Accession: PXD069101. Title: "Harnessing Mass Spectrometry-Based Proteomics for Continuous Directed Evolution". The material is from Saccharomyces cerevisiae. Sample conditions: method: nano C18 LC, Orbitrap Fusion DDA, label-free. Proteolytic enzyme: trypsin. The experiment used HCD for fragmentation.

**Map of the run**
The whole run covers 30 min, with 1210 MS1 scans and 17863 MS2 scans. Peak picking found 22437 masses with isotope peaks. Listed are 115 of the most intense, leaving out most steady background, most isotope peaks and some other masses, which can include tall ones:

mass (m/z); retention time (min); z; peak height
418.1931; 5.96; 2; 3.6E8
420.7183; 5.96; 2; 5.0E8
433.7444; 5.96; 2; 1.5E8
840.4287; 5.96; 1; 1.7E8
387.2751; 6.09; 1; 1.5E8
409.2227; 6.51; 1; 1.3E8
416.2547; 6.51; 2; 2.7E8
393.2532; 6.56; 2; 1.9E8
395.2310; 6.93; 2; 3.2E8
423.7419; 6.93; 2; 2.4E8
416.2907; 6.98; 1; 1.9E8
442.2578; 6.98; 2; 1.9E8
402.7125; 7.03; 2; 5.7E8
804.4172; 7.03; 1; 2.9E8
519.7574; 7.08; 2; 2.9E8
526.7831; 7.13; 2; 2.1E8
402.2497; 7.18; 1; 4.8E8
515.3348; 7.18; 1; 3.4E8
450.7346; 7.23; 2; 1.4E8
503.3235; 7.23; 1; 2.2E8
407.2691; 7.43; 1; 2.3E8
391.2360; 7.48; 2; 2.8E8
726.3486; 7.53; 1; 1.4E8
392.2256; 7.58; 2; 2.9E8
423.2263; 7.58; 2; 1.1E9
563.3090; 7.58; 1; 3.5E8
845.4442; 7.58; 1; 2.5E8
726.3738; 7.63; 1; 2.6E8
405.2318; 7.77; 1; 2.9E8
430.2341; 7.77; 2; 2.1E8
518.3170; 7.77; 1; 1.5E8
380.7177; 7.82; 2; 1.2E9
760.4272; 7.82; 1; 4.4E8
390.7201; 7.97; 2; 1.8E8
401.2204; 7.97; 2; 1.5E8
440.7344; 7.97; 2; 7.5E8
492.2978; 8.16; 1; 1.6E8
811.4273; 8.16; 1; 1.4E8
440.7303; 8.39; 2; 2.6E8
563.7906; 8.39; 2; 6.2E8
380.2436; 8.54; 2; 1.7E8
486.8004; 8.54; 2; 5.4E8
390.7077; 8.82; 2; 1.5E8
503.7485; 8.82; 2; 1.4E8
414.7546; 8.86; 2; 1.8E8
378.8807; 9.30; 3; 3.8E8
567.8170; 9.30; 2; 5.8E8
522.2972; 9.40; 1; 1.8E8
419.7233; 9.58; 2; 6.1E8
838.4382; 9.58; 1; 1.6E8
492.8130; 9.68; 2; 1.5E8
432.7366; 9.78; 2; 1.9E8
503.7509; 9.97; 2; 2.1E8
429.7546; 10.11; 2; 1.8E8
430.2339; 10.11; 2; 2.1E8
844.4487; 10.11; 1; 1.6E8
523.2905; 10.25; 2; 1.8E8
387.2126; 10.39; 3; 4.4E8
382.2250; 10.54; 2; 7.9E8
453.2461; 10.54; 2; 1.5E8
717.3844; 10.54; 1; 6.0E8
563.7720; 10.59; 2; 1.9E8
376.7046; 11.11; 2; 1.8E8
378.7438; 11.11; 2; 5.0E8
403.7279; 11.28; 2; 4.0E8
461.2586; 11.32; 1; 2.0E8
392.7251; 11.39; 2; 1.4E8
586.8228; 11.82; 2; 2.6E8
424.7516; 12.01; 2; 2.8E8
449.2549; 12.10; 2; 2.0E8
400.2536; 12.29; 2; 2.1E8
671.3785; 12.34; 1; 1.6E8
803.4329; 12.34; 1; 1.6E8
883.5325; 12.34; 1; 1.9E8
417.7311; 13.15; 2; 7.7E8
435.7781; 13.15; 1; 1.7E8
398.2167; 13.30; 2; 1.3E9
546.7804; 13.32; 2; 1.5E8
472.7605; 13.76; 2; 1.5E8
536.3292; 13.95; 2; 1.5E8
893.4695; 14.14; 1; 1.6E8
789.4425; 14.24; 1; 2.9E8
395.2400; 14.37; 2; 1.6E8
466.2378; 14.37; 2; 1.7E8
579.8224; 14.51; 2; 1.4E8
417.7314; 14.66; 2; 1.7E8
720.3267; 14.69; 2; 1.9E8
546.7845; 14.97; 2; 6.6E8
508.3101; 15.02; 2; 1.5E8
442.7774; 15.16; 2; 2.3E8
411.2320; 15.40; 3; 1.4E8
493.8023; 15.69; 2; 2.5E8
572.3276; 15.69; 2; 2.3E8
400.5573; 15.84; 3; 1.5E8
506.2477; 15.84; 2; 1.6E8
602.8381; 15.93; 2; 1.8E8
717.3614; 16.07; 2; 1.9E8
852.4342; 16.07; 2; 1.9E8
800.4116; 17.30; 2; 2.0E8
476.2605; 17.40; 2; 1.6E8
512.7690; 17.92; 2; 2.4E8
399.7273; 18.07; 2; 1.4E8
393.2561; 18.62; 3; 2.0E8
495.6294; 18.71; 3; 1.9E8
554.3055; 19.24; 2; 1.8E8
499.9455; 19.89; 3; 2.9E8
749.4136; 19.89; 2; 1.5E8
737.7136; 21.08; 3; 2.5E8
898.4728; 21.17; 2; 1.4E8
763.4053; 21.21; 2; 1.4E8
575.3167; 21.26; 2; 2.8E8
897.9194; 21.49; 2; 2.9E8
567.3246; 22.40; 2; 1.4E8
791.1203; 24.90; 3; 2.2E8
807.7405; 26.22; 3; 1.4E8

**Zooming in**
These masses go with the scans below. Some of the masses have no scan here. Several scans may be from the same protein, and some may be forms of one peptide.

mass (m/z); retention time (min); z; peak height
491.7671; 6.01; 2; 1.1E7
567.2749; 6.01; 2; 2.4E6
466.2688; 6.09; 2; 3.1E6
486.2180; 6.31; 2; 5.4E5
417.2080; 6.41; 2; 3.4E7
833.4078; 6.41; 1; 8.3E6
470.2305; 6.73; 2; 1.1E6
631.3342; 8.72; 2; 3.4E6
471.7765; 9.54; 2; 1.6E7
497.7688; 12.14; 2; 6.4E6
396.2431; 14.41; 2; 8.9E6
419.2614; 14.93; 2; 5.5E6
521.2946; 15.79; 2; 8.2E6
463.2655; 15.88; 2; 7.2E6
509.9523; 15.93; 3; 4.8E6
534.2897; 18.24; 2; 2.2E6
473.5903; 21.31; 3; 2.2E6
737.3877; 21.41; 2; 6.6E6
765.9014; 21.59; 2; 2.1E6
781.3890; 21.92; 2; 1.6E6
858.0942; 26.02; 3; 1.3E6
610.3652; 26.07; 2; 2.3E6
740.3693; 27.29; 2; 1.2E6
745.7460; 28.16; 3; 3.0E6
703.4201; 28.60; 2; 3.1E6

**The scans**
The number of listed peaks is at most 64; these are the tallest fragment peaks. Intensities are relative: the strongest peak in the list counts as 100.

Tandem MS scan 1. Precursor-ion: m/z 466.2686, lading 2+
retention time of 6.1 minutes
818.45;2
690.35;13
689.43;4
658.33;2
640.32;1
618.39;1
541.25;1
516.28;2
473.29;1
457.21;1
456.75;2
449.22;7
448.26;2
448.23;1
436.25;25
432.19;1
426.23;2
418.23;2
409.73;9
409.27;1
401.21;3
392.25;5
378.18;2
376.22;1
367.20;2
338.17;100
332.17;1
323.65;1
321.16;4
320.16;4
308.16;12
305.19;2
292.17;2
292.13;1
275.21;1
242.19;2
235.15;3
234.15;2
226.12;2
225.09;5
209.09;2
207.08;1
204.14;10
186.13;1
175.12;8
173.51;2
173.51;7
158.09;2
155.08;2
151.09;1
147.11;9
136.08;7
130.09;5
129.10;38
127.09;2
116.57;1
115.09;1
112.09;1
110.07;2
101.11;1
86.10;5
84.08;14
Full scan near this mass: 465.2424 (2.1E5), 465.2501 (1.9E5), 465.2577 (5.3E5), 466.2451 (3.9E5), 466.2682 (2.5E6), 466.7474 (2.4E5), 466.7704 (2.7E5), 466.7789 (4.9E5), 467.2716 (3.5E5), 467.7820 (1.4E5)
Sequences that fit:
1. IKGGAEAASK, 99%
From: Cystathionine gamma-lyase (CYS3, P31373)
Labelled peaks: y1-H2O at 129.10, immonium K-NH3 at 84.08, y8 at 690.35, y7-H2O(2+) at 308.16, y9(2+) at 409.73, y1 at 147.11, y1-NH3 at 130.09, immonium L/I at 86.10, y9-NH3(2+) at 401.21, y3 at 305.19, y9 at 818.45, b2 at 242.19, y2 at 234.15, immonium K at 101.11, y4 at 376.22

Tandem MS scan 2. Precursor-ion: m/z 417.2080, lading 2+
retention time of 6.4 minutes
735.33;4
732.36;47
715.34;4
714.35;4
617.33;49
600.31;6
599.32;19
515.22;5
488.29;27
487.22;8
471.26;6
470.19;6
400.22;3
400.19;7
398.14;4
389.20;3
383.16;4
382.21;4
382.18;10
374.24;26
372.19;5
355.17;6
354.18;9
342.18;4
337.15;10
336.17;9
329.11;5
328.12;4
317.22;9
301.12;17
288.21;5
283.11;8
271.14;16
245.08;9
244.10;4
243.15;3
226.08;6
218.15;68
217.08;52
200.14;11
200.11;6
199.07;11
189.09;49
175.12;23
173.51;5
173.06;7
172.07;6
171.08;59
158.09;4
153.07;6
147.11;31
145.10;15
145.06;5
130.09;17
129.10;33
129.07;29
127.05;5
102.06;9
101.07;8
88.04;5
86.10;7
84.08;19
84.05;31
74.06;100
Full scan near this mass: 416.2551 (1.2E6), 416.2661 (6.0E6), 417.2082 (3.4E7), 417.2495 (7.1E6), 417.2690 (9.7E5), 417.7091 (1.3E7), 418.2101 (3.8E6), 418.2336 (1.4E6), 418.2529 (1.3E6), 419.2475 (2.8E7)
Sequences that fit:
1. TDENGVAK, 99%
From: Superoxide dismutase [Cu-Zn] (SOD1, P00445)
Labelled peaks: a1 at 74.06, y2 at 218.15, b2 at 217.08, a2 at 189.09, y6 at 617.33, y7 at 732.36, y1-H2O at 129.10, immonium E-H2O at 84.05, y1 at 147.11, y5 at 488.29, y4 at 374.24, immonium K-NH3 at 84.08, y6-H2O at 599.32, int. ENG at 301.12, y1-NH3 at 130.09, int. NGV at 271.14, y2-H2O at 200.14, b2-H2O at 199.07, int. DE at 245.08, immonium E at 102.06, y3 at 317.22, int. ENG-H2O at 283.11, int. ENGV at 400.19, int. NG at 172.07, y6-NH3 at 600.31, y5-NH3 at 471.26, int. EN-H2O at 226.08, immonium D at 88.04, b3-H2O at 328.12, y7-H2O at 714.35, y7-NH3 at 715.34, int. NGVA at 342.18, int. EN at 244.10

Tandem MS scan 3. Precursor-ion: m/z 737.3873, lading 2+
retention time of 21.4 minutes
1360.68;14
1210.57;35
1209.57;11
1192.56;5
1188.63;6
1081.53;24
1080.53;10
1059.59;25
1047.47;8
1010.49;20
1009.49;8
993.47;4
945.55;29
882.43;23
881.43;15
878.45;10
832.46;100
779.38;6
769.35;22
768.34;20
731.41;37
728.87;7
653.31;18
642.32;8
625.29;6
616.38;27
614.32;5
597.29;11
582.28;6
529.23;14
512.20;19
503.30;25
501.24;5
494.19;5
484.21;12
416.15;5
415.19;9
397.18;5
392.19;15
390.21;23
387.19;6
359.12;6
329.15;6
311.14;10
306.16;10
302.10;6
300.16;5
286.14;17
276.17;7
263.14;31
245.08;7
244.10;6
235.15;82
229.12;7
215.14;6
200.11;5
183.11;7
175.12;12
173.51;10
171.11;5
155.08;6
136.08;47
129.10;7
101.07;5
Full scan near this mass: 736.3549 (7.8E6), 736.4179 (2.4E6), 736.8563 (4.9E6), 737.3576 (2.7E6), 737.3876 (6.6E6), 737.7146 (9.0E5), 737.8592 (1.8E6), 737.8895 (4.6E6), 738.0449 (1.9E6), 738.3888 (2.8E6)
Sequences that fit:
1. IGDENLTDIINTR, 99%
From: Glycerol-3-phosphate dehydrogenase [NAD(+)] 2, mitochondrial (GPD2, P41911)
Labelled peaks: y7 at 832.46, y6 at 731.41, y8 at 945.55, y5 at 616.38, y9 at 1059.59, y4 at 503.30, y3 at 390.21, b5-NH3 at 512.20, b3 at 286.14, b5 at 529.23, y12 at 1360.68, y1 at 175.12, b4 at 415.19, b6 at 642.32, y2 at 276.17, int. DE at 245.08, int. DI at 229.12, a4 at 387.19, y10 at 1188.63, int. DEN at 359.12, int. GDE at 302.10, int. LT at 215.14, int. EN at 244.10, b6-NH3 at 625.29, int. GDEN at 416.15, a5 at 501.24, b2 at 171.11, b4-H2O at 397.18, a6 at 614.32
Likely interfering peptide: YVEAQLDAFEMR, charge 2, m/z 736.35; its peaks: b2 at 263.14, y2 at 306.16, b3 at 392.19, y4 at 582.28, y5 at 653.31, y6 at 768.34, y7 at 881.43, y8 at 1009.49, y9 at 1080.53, y10 at 1209.57

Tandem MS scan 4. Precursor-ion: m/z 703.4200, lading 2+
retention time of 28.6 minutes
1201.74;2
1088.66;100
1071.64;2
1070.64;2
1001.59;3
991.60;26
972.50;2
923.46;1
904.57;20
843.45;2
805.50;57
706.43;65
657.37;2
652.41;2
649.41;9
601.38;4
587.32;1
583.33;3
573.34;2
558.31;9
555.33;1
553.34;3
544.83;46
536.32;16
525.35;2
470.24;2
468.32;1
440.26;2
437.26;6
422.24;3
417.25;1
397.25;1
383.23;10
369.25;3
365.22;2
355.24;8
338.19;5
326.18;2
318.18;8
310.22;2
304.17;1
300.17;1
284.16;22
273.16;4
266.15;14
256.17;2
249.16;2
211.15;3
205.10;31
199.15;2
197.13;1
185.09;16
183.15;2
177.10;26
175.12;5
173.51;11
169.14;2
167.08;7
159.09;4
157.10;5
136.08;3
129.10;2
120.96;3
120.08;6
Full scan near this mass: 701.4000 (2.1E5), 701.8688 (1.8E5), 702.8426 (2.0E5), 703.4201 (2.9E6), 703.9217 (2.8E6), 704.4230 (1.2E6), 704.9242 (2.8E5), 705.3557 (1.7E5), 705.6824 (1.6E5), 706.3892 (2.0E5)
Sequences that fit:
1. GFLPSVVGIVVYR, 99%
From: ADP,ATP carrier protein 2 (PET9, P18239)
Labelled peaks: y10 at 1088.66, y6 at 706.43, y7 at 805.50, y10(2+) at 544.83, b2 at 205.10, y9 at 991.60, a2 at 177.10, int. PSV at 284.16, y8 at 904.57, int. PS at 185.09, y4 at 536.32, int. PSV-H2O at 266.15, int. PSVV at 383.23, y5 at 649.41, b3 at 318.18, int. PS-H2O at 167.08, y3 at 437.26, immonium F at 120.08, int. VG at 157.10, y1 at 175.12, y2 at 338.19, y11(2+) at 601.38, int. VVGI at 369.25, int. PSVVGI at 553.34, b6-H2O at 583.33, int. LP at 211.15, immonium Y at 136.08, y10-H2O at 1070.64, y11 at 1201.74, int. PSVVG at 440.26, int. LP-CO at 183.15, int. VVG at 256.17, y10-NH3 at 1071.64, int. VV at 199.15, int. VG-CO at 129.10, b3-H2O at 300.17, int. LPSV at 397.25

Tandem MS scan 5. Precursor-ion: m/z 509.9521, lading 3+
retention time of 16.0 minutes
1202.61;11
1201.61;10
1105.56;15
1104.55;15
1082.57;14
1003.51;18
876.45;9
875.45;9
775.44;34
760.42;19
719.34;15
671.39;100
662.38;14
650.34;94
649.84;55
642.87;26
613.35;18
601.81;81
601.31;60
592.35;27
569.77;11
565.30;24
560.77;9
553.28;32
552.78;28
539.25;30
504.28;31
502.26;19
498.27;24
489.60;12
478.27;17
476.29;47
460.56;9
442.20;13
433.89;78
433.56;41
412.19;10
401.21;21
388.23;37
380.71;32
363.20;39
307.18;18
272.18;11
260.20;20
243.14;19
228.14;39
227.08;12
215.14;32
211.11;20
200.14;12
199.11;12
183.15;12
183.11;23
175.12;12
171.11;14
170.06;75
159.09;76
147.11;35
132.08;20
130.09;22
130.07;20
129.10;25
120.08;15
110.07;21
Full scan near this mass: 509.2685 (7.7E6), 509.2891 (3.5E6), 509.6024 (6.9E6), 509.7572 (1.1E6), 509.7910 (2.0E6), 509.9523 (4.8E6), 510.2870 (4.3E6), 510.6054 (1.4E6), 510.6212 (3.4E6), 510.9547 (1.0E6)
Sequences that fit:
1. WGTGSVRPEQGLLK, 90%
From: 3-isopropylmalate dehydrogenase (LEU2, P04173)
Labelled peaks: y13(2+) at 671.39, immonium W at 159.09, y1 at 147.11, prec-NH3(3+) at 504.28, y11(2+) at 592.35, y12(2+) at 642.87, y1-H2O at 129.10, y1-NH3 at 130.09, y2 at 260.20, y13-H2O(2+) at 662.38, b11-NH3(2+) at 569.77
Likely interfering peptide: INPPTGADFHITSR, charge 3, m/z 509.27; its peaks: y1 at 175.12, b2 at 228.14, y3 at 363.20, y4 at 476.29, y5 at 613.35, y6 at 760.42, y7 at 875.45, y9 at 1003.51, y10 at 1104.55, y11 at 1201.61

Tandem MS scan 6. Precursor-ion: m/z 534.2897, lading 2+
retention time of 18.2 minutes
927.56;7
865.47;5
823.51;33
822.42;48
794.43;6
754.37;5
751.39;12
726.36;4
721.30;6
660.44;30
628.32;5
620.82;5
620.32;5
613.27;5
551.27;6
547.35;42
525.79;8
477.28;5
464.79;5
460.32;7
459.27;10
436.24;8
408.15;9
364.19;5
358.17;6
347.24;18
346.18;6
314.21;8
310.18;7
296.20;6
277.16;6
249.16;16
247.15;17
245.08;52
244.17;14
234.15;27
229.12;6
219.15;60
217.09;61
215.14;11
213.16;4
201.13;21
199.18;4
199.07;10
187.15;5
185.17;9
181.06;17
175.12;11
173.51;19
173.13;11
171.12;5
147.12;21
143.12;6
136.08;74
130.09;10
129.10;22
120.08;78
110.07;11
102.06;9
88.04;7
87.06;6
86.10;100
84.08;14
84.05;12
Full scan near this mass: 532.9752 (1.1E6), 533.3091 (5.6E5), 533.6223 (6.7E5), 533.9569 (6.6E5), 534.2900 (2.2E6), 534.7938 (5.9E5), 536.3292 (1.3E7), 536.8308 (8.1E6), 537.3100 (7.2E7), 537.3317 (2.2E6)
Sequences that fit:
1. DEYISIISK, 99%
From: GRASP65 homolog protein 1 (GRH1, Q04410)
Labelled peaks: immonium L/I at 86.10, immonium Y at 136.08, a2 at 217.09, b2 at 245.08, y5 at 547.35, y7 at 823.51, y6 at 660.44, y2 at 234.15, y1-H2O at 129.10, y1 at 147.12, int. IS at 201.13, y3 at 347.24, int. YI-CO at 249.16, immonium K-NH3 at 84.08, immonium E-H2O at 84.05, int. IS-CO at 173.13, y1-NH3 at 130.09, b3 at 408.15, immonium E at 102.06, int. ISI at 314.21, y4 at 460.32, a1 at 88.04, int. YI at 277.16, int. YIS-H2O at 346.18, int. ISI-H2O at 296.20, int. YIS at 364.19, int. YISI at 477.28

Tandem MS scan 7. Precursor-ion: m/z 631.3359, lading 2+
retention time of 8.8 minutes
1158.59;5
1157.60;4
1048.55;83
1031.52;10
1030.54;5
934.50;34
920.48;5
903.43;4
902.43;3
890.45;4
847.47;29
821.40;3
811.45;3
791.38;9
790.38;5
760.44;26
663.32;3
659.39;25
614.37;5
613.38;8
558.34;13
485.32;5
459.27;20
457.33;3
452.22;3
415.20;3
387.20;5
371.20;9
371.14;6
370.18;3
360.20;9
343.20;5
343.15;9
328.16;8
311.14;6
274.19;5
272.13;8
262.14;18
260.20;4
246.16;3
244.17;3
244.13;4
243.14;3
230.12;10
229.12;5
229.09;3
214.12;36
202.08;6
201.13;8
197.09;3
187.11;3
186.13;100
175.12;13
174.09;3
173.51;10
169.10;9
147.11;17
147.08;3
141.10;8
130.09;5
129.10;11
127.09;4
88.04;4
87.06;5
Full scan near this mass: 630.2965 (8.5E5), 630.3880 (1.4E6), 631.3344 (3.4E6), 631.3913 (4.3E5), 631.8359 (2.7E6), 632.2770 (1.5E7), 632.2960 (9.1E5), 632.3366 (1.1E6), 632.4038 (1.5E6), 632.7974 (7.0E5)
Sequences that fit:
1. NVNSSTTVVNAR, 99%
From: Ras-like protein 2 (RAS2, P01120)
Labelled peaks: a2 at 186.13, y10 at 1048.55, b2 at 214.12, y9 at 934.50, y8 at 847.47, y7 at 760.44, y6 at 659.39, y4 at 459.27, y5 at 558.34, y1 at 175.12, y10-NH3 at 1031.52, y3 at 360.20, int. TV at 201.13, b3 at 328.16, int. NS at 202.08, b3-NH3 at 311.14, a4 at 387.20, y10-H2O at 1030.54, a1 at 87.06, int. NS-CO at 174.09, y2 at 246.16, b4 at 415.20, b2-NH3 at 197.09

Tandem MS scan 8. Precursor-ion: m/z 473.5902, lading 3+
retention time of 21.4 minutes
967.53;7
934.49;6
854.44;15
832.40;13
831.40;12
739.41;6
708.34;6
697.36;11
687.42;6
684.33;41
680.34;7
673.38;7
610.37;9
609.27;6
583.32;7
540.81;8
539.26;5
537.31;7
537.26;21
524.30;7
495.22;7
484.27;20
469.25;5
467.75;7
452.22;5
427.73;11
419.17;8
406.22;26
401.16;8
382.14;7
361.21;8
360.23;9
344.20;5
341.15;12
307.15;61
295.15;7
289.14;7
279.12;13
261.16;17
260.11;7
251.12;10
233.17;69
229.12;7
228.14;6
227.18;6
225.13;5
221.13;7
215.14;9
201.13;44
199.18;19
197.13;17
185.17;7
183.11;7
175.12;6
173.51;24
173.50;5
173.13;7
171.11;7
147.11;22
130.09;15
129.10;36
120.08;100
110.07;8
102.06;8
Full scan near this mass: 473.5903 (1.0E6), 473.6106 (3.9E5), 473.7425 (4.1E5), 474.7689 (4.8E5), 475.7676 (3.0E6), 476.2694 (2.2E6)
Sequences that fit:
1. ELELNFSRPWK, 90%
From: Lysine--tRNA ligase, cytoplasmic (KRS1, P15180)
Labelled peaks: immonium F at 120.08, y1-H2O at 129.10, y1 at 147.11, y1-NH3 at 130.09, a2 at 215.14, a1 at 102.06, y5 at 673.38, y7(2+) at 467.75, y8(2+) at 524.30, y7 at 934.49, b2-H2O at 225.13

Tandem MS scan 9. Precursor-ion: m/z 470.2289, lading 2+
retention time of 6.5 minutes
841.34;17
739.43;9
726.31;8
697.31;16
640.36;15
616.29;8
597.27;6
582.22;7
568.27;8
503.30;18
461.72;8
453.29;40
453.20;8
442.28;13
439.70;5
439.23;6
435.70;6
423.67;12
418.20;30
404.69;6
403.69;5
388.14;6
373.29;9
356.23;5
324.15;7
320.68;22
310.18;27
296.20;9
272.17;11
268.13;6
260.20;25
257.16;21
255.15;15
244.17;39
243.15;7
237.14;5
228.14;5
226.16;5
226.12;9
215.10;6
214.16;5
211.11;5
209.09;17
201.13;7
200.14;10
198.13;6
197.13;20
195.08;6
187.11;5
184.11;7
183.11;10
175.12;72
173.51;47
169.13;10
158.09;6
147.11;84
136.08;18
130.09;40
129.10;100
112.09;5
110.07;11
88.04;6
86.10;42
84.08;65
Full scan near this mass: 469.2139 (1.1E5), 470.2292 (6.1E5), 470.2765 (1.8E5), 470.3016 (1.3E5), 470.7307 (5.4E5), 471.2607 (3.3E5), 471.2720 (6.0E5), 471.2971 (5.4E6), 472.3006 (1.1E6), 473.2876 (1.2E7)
Sequences that fit:
1. NKEEEYK, 99%
From: H/ACA ribonucleoprotein complex subunit NHP2 (NHP2, P32495)
Labelled peaks: y1-H2O at 129.10, y1 at 147.11, immonium K-NH3 at 84.08, y1-NH3 at 130.09, y2 at 310.18, immonium Y at 136.08, y5 at 697.31, b2-NH3 at 226.12, prec-NH3(2+) at 461.72, y4 at 568.27, b2 at 243.15, y6-NH3(2+) at 404.69, y3 at 439.23, int. EEE at 388.14

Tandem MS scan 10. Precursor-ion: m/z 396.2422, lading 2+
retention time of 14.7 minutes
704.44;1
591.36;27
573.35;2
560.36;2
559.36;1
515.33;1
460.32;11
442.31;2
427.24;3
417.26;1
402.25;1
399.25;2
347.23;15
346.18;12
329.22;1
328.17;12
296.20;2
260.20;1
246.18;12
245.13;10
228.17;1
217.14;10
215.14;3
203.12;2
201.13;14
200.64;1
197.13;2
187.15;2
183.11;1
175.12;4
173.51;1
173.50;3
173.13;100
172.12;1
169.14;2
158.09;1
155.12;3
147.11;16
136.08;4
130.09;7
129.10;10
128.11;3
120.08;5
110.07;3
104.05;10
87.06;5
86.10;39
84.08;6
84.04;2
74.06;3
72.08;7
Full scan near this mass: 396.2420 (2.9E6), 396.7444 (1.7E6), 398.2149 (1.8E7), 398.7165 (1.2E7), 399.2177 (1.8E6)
Sequences that fit:
1. SLMLTVK, 99%
From: Oxysterol-binding protein homolog 4 (KES1, P35844)
Labelled peaks: a2 at 173.13, immonium L/I at 86.10, y5 at 591.36, y1 at 147.11, y3 at 347.23, b2 at 201.13, y2 at 246.18, int. MLT-H2O at 328.17, int. MLT at 346.18, y4 at 460.32, immonium M at 104.05, int. LM-CO at 217.14, y1-H2O at 129.10, int. LM at 245.13, y1-NH3 at 130.09, immonium V at 72.08, immonium K-NH3 at 84.08, b4-H2O at 427.24, immonium T at 74.06, int. LT at 215.14, int. LT-H2O at 197.13, y4-H2O at 442.31, y5-H2O at 573.35, int. LT-CO at 187.15, y2-H2O at 228.17, y6 at 704.44, b2-H2O at 183.11, y3-H2O at 329.22

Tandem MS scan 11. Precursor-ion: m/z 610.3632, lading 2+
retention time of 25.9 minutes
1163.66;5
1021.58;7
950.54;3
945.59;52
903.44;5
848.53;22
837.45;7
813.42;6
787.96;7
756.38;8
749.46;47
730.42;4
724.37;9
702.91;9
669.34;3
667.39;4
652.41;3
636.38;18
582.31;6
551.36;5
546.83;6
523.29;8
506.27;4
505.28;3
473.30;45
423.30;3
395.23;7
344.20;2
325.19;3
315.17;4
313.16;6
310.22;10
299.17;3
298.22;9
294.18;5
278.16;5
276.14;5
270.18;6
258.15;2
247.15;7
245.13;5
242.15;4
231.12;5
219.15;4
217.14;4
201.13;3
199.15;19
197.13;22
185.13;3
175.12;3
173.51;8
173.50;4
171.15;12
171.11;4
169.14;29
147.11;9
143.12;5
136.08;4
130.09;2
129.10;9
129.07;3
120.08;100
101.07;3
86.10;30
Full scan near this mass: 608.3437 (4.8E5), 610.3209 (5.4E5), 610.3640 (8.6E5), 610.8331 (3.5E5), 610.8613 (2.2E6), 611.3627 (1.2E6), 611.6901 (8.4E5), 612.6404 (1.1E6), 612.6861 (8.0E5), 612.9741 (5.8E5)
Sequences that fit:
1. VVALLSEFVSR, 50%
From: Phosphoglucomutase 1 (PGM1, P33401), if the peptide is right
Labelled peaks: immonium F at 120.08, immonium L/I at 86.10, b2 at 199.15, a2 at 171.15, y6 at 724.37, int. ALL at 298.22, y7 at 837.45, y9 at 1021.58, b3 at 270.18, y8 at 950.54, y1 at 175.12

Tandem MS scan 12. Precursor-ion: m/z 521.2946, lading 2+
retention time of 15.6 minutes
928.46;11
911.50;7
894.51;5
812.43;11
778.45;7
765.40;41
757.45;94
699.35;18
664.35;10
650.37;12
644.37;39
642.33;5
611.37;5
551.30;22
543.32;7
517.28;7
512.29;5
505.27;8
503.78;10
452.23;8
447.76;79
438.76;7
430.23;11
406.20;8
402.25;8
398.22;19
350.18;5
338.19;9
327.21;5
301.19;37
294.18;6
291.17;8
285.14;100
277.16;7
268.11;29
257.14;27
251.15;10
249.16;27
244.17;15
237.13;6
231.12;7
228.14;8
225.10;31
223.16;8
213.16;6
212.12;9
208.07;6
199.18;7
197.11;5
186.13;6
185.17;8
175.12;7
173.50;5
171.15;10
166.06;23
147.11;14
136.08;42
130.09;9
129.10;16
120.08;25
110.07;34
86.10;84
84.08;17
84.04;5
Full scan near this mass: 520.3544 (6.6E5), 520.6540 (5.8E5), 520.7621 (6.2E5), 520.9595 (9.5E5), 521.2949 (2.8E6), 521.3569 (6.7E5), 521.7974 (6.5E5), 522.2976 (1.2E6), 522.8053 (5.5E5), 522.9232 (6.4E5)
Sequences that fit:
1. FHLTIEGPK, 99%
From: V-type proton ATPase catalytic subunit A (VMA1, P17255)
Labelled peaks: b2 at 285.14, y7 at 757.45, immonium L/I at 86.10, y8(2+) at 447.76, y6 at 644.37, y3 at 301.19, immonium H at 110.07, a2 at 257.14, immonium F at 120.08, b3 at 398.22, immonium K-NH3 at 84.08, y1-H2O at 129.10, y2 at 244.17, y1 at 147.11, y4 at 430.23, int. HL at 251.15, y1-NH3 at 130.09, int. HL-CO at 223.16, y5 at 543.32, y8-H2O(2+) at 438.76, prec-H2O(2+) at 512.29, y8 at 894.51, immonium E-H2O at 84.04

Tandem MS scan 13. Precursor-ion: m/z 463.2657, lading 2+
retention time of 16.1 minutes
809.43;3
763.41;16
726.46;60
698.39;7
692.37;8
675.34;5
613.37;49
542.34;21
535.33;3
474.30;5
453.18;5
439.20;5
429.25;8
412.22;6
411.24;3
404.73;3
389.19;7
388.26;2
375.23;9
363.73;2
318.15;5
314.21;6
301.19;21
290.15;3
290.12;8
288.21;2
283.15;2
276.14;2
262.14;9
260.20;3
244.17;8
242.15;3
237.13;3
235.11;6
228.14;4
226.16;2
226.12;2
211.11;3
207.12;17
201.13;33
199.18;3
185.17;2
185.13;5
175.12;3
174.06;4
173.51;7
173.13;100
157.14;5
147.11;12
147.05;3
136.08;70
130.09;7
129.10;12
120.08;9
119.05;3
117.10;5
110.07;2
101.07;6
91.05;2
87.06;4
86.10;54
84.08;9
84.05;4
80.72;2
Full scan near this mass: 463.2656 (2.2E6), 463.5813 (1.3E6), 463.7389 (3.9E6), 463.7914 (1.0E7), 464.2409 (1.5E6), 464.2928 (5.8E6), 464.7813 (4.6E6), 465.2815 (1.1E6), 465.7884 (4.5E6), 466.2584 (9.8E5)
Sequences that fit:
1. VQYFQIK, 99%
From: Vacuolar aminopeptidase 1 (APE1, P14904)
Labelled peaks: immonium Y at 136.08, immonium L/I at 86.10, y1 at 147.11, y1-H2O at 129.10, immonium F at 120.08, immonium K-NH3 at 84.08, y1-NH3 at 130.09, y5 at 698.39, immonium Q at 101.07, int. QYF at 439.20, immonium Q-NH3 at 84.05, b2 at 228.14, b2-NH3 at 211.11, y2 at 260.20, y4 at 535.33, y6-NH3 at 809.43, y3 at 388.26

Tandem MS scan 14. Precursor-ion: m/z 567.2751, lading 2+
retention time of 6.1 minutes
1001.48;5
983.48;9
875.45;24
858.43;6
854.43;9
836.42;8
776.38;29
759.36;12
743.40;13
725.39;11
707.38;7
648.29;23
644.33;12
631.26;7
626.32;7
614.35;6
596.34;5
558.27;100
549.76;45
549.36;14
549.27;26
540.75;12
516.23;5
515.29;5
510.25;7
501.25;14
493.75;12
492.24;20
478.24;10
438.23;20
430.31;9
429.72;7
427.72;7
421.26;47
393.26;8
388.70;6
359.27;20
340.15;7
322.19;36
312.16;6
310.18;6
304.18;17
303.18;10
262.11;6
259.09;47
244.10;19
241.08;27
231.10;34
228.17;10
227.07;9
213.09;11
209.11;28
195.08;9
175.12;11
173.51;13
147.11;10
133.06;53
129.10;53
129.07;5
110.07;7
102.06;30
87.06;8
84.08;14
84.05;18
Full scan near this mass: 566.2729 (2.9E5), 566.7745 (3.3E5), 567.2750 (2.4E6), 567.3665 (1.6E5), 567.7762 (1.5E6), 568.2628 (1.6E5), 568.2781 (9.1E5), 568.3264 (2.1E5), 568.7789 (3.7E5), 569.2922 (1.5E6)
Sequences that fit:
1. EEVKKEEEN, 99%
From: Lysine--tRNA ligase, cytoplasmic (KRS1, P15180)
Labelled peaks: prec-H2O(2+) at 558.27, y1 at 133.06, b2 at 259.09, a2 at 231.10, a1 at 102.06, y6 at 776.38, b2-H2O at 241.08, y7 at 875.45, y5 at 648.29, y7(2+) at 438.23, b8-H2O(2+) at 492.24, y2-H2O at 244.10, immonium E-H2O at 84.05, immonium K-NH3 at 84.08, b8(2+) at 501.25, b6 at 743.40, y8-H2O(2+) at 493.75, y6-NH3 at 759.36, b6-H2O at 725.39, int. VK at 228.17, b8-H2O at 983.48, b7-H2O at 854.43, immonium N at 87.06, y7-NH3(2+) at 429.72, b7-H2O(2+) at 427.72, b3-H2O at 340.15, y5-NH3 at 631.26, b5 at 614.35, y6(2+) at 388.70, y2 at 262.11, y7-NH3 at 858.43, int. KEEE at 516.23, b5-H2O at 596.34, int. KKEE at 515.29, b8 at 1001.48

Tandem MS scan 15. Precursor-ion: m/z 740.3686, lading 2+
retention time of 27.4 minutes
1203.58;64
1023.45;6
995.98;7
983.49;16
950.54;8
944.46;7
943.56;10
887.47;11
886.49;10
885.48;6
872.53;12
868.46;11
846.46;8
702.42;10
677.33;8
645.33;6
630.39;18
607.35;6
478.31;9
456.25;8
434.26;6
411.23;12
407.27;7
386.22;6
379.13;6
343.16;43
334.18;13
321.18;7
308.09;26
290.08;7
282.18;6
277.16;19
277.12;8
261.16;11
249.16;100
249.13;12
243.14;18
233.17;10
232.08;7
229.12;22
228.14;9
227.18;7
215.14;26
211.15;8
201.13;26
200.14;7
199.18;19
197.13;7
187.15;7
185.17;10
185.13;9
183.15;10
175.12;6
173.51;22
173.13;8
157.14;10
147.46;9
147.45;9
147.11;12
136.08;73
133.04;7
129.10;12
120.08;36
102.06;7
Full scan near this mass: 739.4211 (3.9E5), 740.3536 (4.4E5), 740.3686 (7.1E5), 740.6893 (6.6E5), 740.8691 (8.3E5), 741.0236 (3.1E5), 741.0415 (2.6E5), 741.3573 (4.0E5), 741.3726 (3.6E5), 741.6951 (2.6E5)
Sequences that fit:
1. YIGYDNFEAFLK, 99%
From: Glucose-6-phosphate isomerase (PGI1, P12709)
Labelled peaks: a2 at 249.16, immonium Y at 136.08, y10 at 1203.58, immonium F at 120.08, b2 at 277.16, y8 at 983.49, b3 at 334.18, y1-H2O at 129.10, y1 at 147.11, y7 at 868.46, y4 at 478.31, immonium E at 102.06, y3 at 407.27, y5 at 607.35

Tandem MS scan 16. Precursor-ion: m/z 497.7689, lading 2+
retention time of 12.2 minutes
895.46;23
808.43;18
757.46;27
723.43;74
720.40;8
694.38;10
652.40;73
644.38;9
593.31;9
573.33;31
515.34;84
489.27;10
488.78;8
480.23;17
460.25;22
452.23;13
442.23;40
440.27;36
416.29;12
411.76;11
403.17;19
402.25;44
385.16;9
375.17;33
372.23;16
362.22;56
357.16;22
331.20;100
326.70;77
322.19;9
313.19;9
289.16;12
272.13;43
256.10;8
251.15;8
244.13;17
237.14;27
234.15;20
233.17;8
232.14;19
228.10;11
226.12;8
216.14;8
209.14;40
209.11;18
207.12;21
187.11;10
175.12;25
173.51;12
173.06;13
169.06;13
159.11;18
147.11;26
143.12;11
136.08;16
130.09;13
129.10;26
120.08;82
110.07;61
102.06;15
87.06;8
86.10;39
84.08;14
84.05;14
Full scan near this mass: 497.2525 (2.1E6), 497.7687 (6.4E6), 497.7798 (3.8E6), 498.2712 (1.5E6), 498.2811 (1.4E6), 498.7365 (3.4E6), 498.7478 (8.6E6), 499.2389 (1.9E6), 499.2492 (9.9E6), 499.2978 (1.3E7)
Sequences that fit:
1. VSNYDGLVK, 90%
From: Methionine--tRNA ligase, cytoplasmic (MES1, P00958)
Labelled peaks: immonium L/I at 86.10, y1 at 147.11, y1-H2O at 129.10, y8 at 895.46, a2 at 159.11, y7 at 808.43, immonium Y at 136.08, immonium K-NH3 at 84.08, y1-NH3 at 130.09, y4 at 416.29, b2 at 187.11, y6 at 694.38, immonium N at 87.06

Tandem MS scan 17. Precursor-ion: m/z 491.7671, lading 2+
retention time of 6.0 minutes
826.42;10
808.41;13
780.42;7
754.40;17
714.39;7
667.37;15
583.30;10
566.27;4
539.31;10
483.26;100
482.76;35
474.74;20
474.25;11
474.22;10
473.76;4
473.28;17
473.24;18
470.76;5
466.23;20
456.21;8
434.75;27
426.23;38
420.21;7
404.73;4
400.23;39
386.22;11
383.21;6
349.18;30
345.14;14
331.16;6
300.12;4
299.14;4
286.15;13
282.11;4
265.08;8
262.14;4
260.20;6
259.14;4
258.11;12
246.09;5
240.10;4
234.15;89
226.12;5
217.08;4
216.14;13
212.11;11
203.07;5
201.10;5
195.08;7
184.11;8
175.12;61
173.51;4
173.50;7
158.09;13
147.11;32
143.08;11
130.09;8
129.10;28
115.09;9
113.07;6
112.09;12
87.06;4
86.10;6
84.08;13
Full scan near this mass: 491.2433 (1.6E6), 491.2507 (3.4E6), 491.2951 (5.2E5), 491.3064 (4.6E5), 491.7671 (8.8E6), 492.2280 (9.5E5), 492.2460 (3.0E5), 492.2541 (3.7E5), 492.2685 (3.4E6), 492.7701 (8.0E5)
Sequences that fit:
1. NPSQRPQR, 99%
From: Small ribosomal subunit protein eS10B (RPS10B, P46784)
Labelled peaks: prec-NH3(2+) at 483.26, y1 at 175.12, y3 at 400.23, y7-NH3(2+) at 426.23, prec-H2O(2+) at 482.76, y7(2+) at 434.75, y6-NH3 at 754.40, y5-NH3 at 667.37, y1-NH3 at 158.09, b7 at 808.41, y2-NH3 at 286.15, immonium R-NH3 at 112.09, y6(2+) at 386.22, b2 at 212.11, y4-NH3 at 539.31, b5 at 583.30, a2 at 184.11, a7 at 780.42, b2-NH3 at 195.08, y3-NH3 at 383.21, int. PQ at 226.12, b5-NH3 at 566.27, b3-NH3 at 282.11, a1 at 87.06, b3 at 299.14

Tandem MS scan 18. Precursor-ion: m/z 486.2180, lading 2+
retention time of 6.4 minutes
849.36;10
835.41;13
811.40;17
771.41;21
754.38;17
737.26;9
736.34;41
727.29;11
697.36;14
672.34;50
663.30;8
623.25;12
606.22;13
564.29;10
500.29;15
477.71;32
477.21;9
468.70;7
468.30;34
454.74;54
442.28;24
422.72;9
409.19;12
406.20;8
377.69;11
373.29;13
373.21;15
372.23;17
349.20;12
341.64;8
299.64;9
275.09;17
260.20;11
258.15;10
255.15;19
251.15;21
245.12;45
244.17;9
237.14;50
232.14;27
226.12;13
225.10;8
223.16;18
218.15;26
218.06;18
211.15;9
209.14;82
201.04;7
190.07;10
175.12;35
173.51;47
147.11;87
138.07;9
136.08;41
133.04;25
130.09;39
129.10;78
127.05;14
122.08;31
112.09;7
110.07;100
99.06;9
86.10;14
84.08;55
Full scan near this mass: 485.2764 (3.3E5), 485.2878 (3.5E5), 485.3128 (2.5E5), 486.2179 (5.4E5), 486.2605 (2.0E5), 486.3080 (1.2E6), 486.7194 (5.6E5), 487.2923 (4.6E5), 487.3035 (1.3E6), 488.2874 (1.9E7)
Sequences that fit:
1. C[Carbamidomethyl]GGPNHMAK, 99%
From: Zinc finger protein GIS2 (GIS2, P53849)
Labelled peaks: immonium H at 110.07, y1 at 147.11, y1-H2O at 129.10, immonium K-NH3 at 84.08, y1-NH3 at 130.09, prec-NH3(2+) at 477.71, y2 at 218.15, a1 at 133.04, b2 at 218.06, y7 at 754.38, y8 at 811.40, b3 at 275.09, y6 at 697.36, b6-NH3 at 606.22, y3 at 349.20, b6 at 623.25, y7(2+) at 377.69, a2 at 190.07, prec-H2O(2+) at 477.21, b7-NH3 at 737.26, y8(2+) at 406.20
Likely interfering peptide: HVGDM[Oxidation]GNVK, charge 2, m/z 486.74; its peaks: b2 at 237.14, b4 at 409.19, y5 at 564.29, b7 at 727.29, y7 at 736.34, y8 at 835.41

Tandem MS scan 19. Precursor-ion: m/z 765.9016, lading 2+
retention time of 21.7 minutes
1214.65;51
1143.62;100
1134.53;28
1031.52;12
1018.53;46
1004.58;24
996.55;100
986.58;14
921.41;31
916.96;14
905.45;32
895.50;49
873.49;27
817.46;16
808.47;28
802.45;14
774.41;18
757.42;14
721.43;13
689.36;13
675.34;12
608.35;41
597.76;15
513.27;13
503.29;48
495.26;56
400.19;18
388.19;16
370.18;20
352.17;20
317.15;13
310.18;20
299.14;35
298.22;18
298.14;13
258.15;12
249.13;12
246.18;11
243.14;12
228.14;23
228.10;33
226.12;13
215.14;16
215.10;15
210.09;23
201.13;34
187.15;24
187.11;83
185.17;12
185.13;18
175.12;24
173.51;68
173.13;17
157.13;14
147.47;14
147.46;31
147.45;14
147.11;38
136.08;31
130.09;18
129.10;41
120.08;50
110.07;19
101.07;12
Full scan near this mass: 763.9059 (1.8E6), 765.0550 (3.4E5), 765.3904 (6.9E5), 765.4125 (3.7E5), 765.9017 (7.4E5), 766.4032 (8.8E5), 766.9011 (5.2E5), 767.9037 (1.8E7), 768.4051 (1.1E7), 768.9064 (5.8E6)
Sequences that fit:
1. GSTAAFTSSILGQYK, 99%
From: Folylpolyglutamate synthase (MET7, Q08645)
Labelled peaks: y9 at 996.55, y10 at 1143.62, y4 at 495.26, y11 at 1214.65, immonium F at 120.08, y8 at 895.50, b11-H2O at 1018.53, y5 at 608.35, y1-H2O at 129.10, y1 at 147.11, b4-H2O at 299.14, int. SI at 201.13, b3-H2O at 228.10, b10-H2O at 905.45, immonium Y at 136.08, y7 at 808.47, y2 at 310.18, b5-H2O at 370.18, y1-NH3 at 130.09, int. SI-CO at 173.13, b5 at 388.19, y6 at 721.43, b4 at 317.15, int. FT at 249.13, immonium Q at 101.07

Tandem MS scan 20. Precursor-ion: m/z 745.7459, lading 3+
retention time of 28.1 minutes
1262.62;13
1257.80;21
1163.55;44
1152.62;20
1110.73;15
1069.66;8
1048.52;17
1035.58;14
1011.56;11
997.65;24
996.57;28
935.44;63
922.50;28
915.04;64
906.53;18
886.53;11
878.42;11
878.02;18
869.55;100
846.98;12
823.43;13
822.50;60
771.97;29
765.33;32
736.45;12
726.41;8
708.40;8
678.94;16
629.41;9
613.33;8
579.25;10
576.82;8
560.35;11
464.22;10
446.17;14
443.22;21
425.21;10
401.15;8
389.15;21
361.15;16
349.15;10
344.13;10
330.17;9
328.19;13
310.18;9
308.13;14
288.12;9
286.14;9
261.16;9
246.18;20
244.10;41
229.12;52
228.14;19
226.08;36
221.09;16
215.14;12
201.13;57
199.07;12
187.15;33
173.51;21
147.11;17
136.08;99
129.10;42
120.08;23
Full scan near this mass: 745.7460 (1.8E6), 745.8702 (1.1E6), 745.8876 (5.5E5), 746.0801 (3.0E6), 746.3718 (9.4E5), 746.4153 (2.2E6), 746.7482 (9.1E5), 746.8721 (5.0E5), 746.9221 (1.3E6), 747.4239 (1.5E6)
Sequences that fit:
1. ENYGQTADVFLKPVINSIVK, 99%
From: Phosphoglucomutase 1 (PGM1, P33401)
Labelled peaks: y8 at 869.55, immonium Y at 136.08, y17(2+) at 915.04, y15(2+) at 822.50, int. SI at 201.13, y1-H2O at 129.10, b2 at 244.10, b2-H2O at 226.08, y14(2+) at 771.97, y18(2+) at 996.57, y9 at 997.65, immonium F at 120.08, y11 at 1257.80, b3-H2O at 389.15, y2 at 246.18, int. IN at 228.14, y17-NH3(2+) at 906.53, y16-NH3(2+) at 878.02, y1 at 147.11, int. YG at 221.09, y12(2+) at 678.94, y10 at 1110.73, b4-H2O at 446.17, y13(2+) at 736.45, y4-NH3(2+) at 215.14, y5 at 560.35, y16(2+) at 886.53, int. YGQ at 349.15, int. ADV at 286.14, int. TAD at 288.12, y11(2+) at 629.41
Likely interfering peptide: DLVDLGIWDEGMK, charge 2, m/z 745.87; its peaks: b2 at 229.12, b3 at 328.19, b4 at 443.22, y4 at 464.22, y5 at 579.25, b6 at 613.33, b7 at 726.41, y6 at 765.33, y7 at 878.42, y8 at 935.44, y9 at 1048.52, y10 at 1163.55, y11 at 1262.62

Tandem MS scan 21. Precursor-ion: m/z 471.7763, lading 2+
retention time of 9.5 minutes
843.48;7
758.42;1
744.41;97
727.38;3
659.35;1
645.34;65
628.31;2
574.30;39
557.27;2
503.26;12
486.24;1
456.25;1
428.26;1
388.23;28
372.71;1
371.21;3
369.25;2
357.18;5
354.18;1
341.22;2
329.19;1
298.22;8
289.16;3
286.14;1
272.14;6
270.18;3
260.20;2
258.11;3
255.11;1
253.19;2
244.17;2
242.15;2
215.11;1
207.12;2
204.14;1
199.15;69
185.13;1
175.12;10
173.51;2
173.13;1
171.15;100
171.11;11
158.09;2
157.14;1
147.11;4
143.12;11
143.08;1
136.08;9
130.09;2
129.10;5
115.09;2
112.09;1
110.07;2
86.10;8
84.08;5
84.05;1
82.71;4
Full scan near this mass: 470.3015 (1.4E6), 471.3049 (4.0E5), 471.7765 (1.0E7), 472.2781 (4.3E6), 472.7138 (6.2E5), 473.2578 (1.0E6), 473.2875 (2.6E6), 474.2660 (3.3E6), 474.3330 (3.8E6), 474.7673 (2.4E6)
Sequences that fit:
1. VVVAADVNR, 99%
From: C-1-tetrahydrofolate synthase, cytoplasmic (ADE3, P07245)
Labelled peaks: a2 at 171.15, y7 at 744.41, b2 at 199.15, y6 at 645.34, y5 at 574.30, y3 at 388.23, y4 at 503.26, int. VA at 171.11, int. VA-CO at 143.12, y1 at 175.12, b3 at 298.22, y8 at 843.48, y2-NH3 at 272.14, int. VAAD at 357.18, y2 at 289.16, int. VVA at 270.18, int. AAD at 258.11, y7-NH3 at 727.38, y3-NH3 at 371.21, int. VAA at 242.15, y6-NH3 at 628.31, int. VVAA at 341.22, y1-NH3 at 158.09, int. AA-CO at 115.09, y5-NH3 at 557.27, b4 at 369.25, y4-NH3 at 486.24, int. AA at 143.08, immonium R-NH3 at 112.09, y7(2+) at 372.71, int. ADV at 286.14, int. DV at 215.11

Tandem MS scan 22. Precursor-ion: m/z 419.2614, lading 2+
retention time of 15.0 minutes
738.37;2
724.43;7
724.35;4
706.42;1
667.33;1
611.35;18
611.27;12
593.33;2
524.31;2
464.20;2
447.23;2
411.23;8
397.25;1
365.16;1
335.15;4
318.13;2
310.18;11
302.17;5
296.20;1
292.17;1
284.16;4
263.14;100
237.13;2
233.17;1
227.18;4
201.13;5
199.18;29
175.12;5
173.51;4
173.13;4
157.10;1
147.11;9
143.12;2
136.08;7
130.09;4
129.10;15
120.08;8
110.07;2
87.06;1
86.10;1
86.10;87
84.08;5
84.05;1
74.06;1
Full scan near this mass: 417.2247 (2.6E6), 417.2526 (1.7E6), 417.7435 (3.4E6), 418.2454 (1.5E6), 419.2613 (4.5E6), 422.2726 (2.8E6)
Sequences that fit:
1. IISLTYK, 99%
From: 26S proteasome regulatory subunit RPN3 (RPN3, P40016)
Labelled peaks: immonium L/I at 86.10, a2 at 199.18, y5 at 611.35, y1-H2O at 129.10, y2 at 310.18, y1 at 147.11, y3 at 411.23, immonium Y at 136.08, y6 at 724.43, int. SLT at 302.17, int. IS at 201.13, immonium K-NH3 at 84.08, int. SLT-H2O at 284.16, y1-NH3 at 130.09, b2 at 227.18, int. IS-CO at 173.13, y4 at 524.31, y5-H2O at 593.33, immonium T at 74.06, y6-H2O at 706.42, y2-H2O at 292.17, b3-H2O at 296.20

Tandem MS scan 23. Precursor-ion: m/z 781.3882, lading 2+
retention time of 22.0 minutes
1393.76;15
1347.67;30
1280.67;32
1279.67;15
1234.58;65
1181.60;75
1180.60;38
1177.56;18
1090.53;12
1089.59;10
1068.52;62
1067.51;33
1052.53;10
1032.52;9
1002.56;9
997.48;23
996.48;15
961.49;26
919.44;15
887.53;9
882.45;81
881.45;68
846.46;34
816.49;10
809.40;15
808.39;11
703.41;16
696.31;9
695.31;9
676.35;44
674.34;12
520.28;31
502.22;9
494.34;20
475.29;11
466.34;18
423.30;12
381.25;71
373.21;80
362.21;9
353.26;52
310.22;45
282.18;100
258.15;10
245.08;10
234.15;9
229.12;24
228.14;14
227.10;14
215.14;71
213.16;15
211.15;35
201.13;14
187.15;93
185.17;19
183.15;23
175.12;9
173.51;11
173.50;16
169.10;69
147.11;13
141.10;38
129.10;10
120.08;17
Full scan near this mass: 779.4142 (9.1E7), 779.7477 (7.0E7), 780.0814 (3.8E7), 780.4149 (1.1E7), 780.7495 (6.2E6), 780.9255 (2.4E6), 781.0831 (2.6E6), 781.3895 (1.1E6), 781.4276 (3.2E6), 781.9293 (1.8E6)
Sequences that fit:
1. LDEDSDALDLLQSK, 90%
From: Ran GTPase-activating protein 1 (RNA1, P11745)
Labelled peaks: b2 at 229.12, y6 at 703.41, a2 at 201.13, y1 at 147.11, y4 at 475.29, y7 at 816.49, y10 at 1089.59, y1-H2O at 129.10, y3 at 362.21, y2 at 234.15, y9 at 1002.56, y8 at 887.53

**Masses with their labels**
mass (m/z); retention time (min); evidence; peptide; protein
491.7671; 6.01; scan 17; NPSQRPQR; RPS10B
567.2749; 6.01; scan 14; EEVKKEEEN; KRS1
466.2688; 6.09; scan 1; IKGGAEAASK; CYS3
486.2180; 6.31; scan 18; C[Carbamidomethyl]GGPNHMAK; GIS2
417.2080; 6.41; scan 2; TDENGVAK; SOD1
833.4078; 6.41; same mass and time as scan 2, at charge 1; TDENGVAK; SOD1
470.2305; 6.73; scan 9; NKEEEYK; NHP2
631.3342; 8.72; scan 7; NVNSSTTVVNAR; RAS2
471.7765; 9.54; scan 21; VVVAADVNR; ADE3
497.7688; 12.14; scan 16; VSNYDGLVK; MES1
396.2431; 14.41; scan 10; SLMLTVK; KES1
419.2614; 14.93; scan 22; IISLTYK; RPN3
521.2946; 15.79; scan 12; FHLTIEGPK; VMA1
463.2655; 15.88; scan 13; VQYFQIK; APE1
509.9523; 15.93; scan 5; WGTGSVRPEQGLLK; LEU2
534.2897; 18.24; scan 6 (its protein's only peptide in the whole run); DEYISIISK; GRH1 (rests on one peptide)
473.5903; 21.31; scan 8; ELELNFSRPWK; KRS1
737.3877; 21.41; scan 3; IGDENLTDIINTR; GPD2
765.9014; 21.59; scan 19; GSTAAFTSSILGQYK; MET7
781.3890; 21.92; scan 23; LDEDSDALDLLQSK; RNA1
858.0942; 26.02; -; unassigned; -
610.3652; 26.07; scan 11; VVALLSEFVSR (only a guess); PGM1, if the peptide is right
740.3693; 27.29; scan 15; YIGYDNFEAFLK; PGI1
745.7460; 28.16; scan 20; ENYGQTADVFLKPVINSIVK; PGM1
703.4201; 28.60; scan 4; GFLPSVVGIVVYR; PET9

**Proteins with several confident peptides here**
- Scans 8 and 14: 2 peptides of Lysine--tRNA ligase, cytoplasmic (KRS1, P15180). These scans cover residues 386-396 and 583-591 of its 591 residues.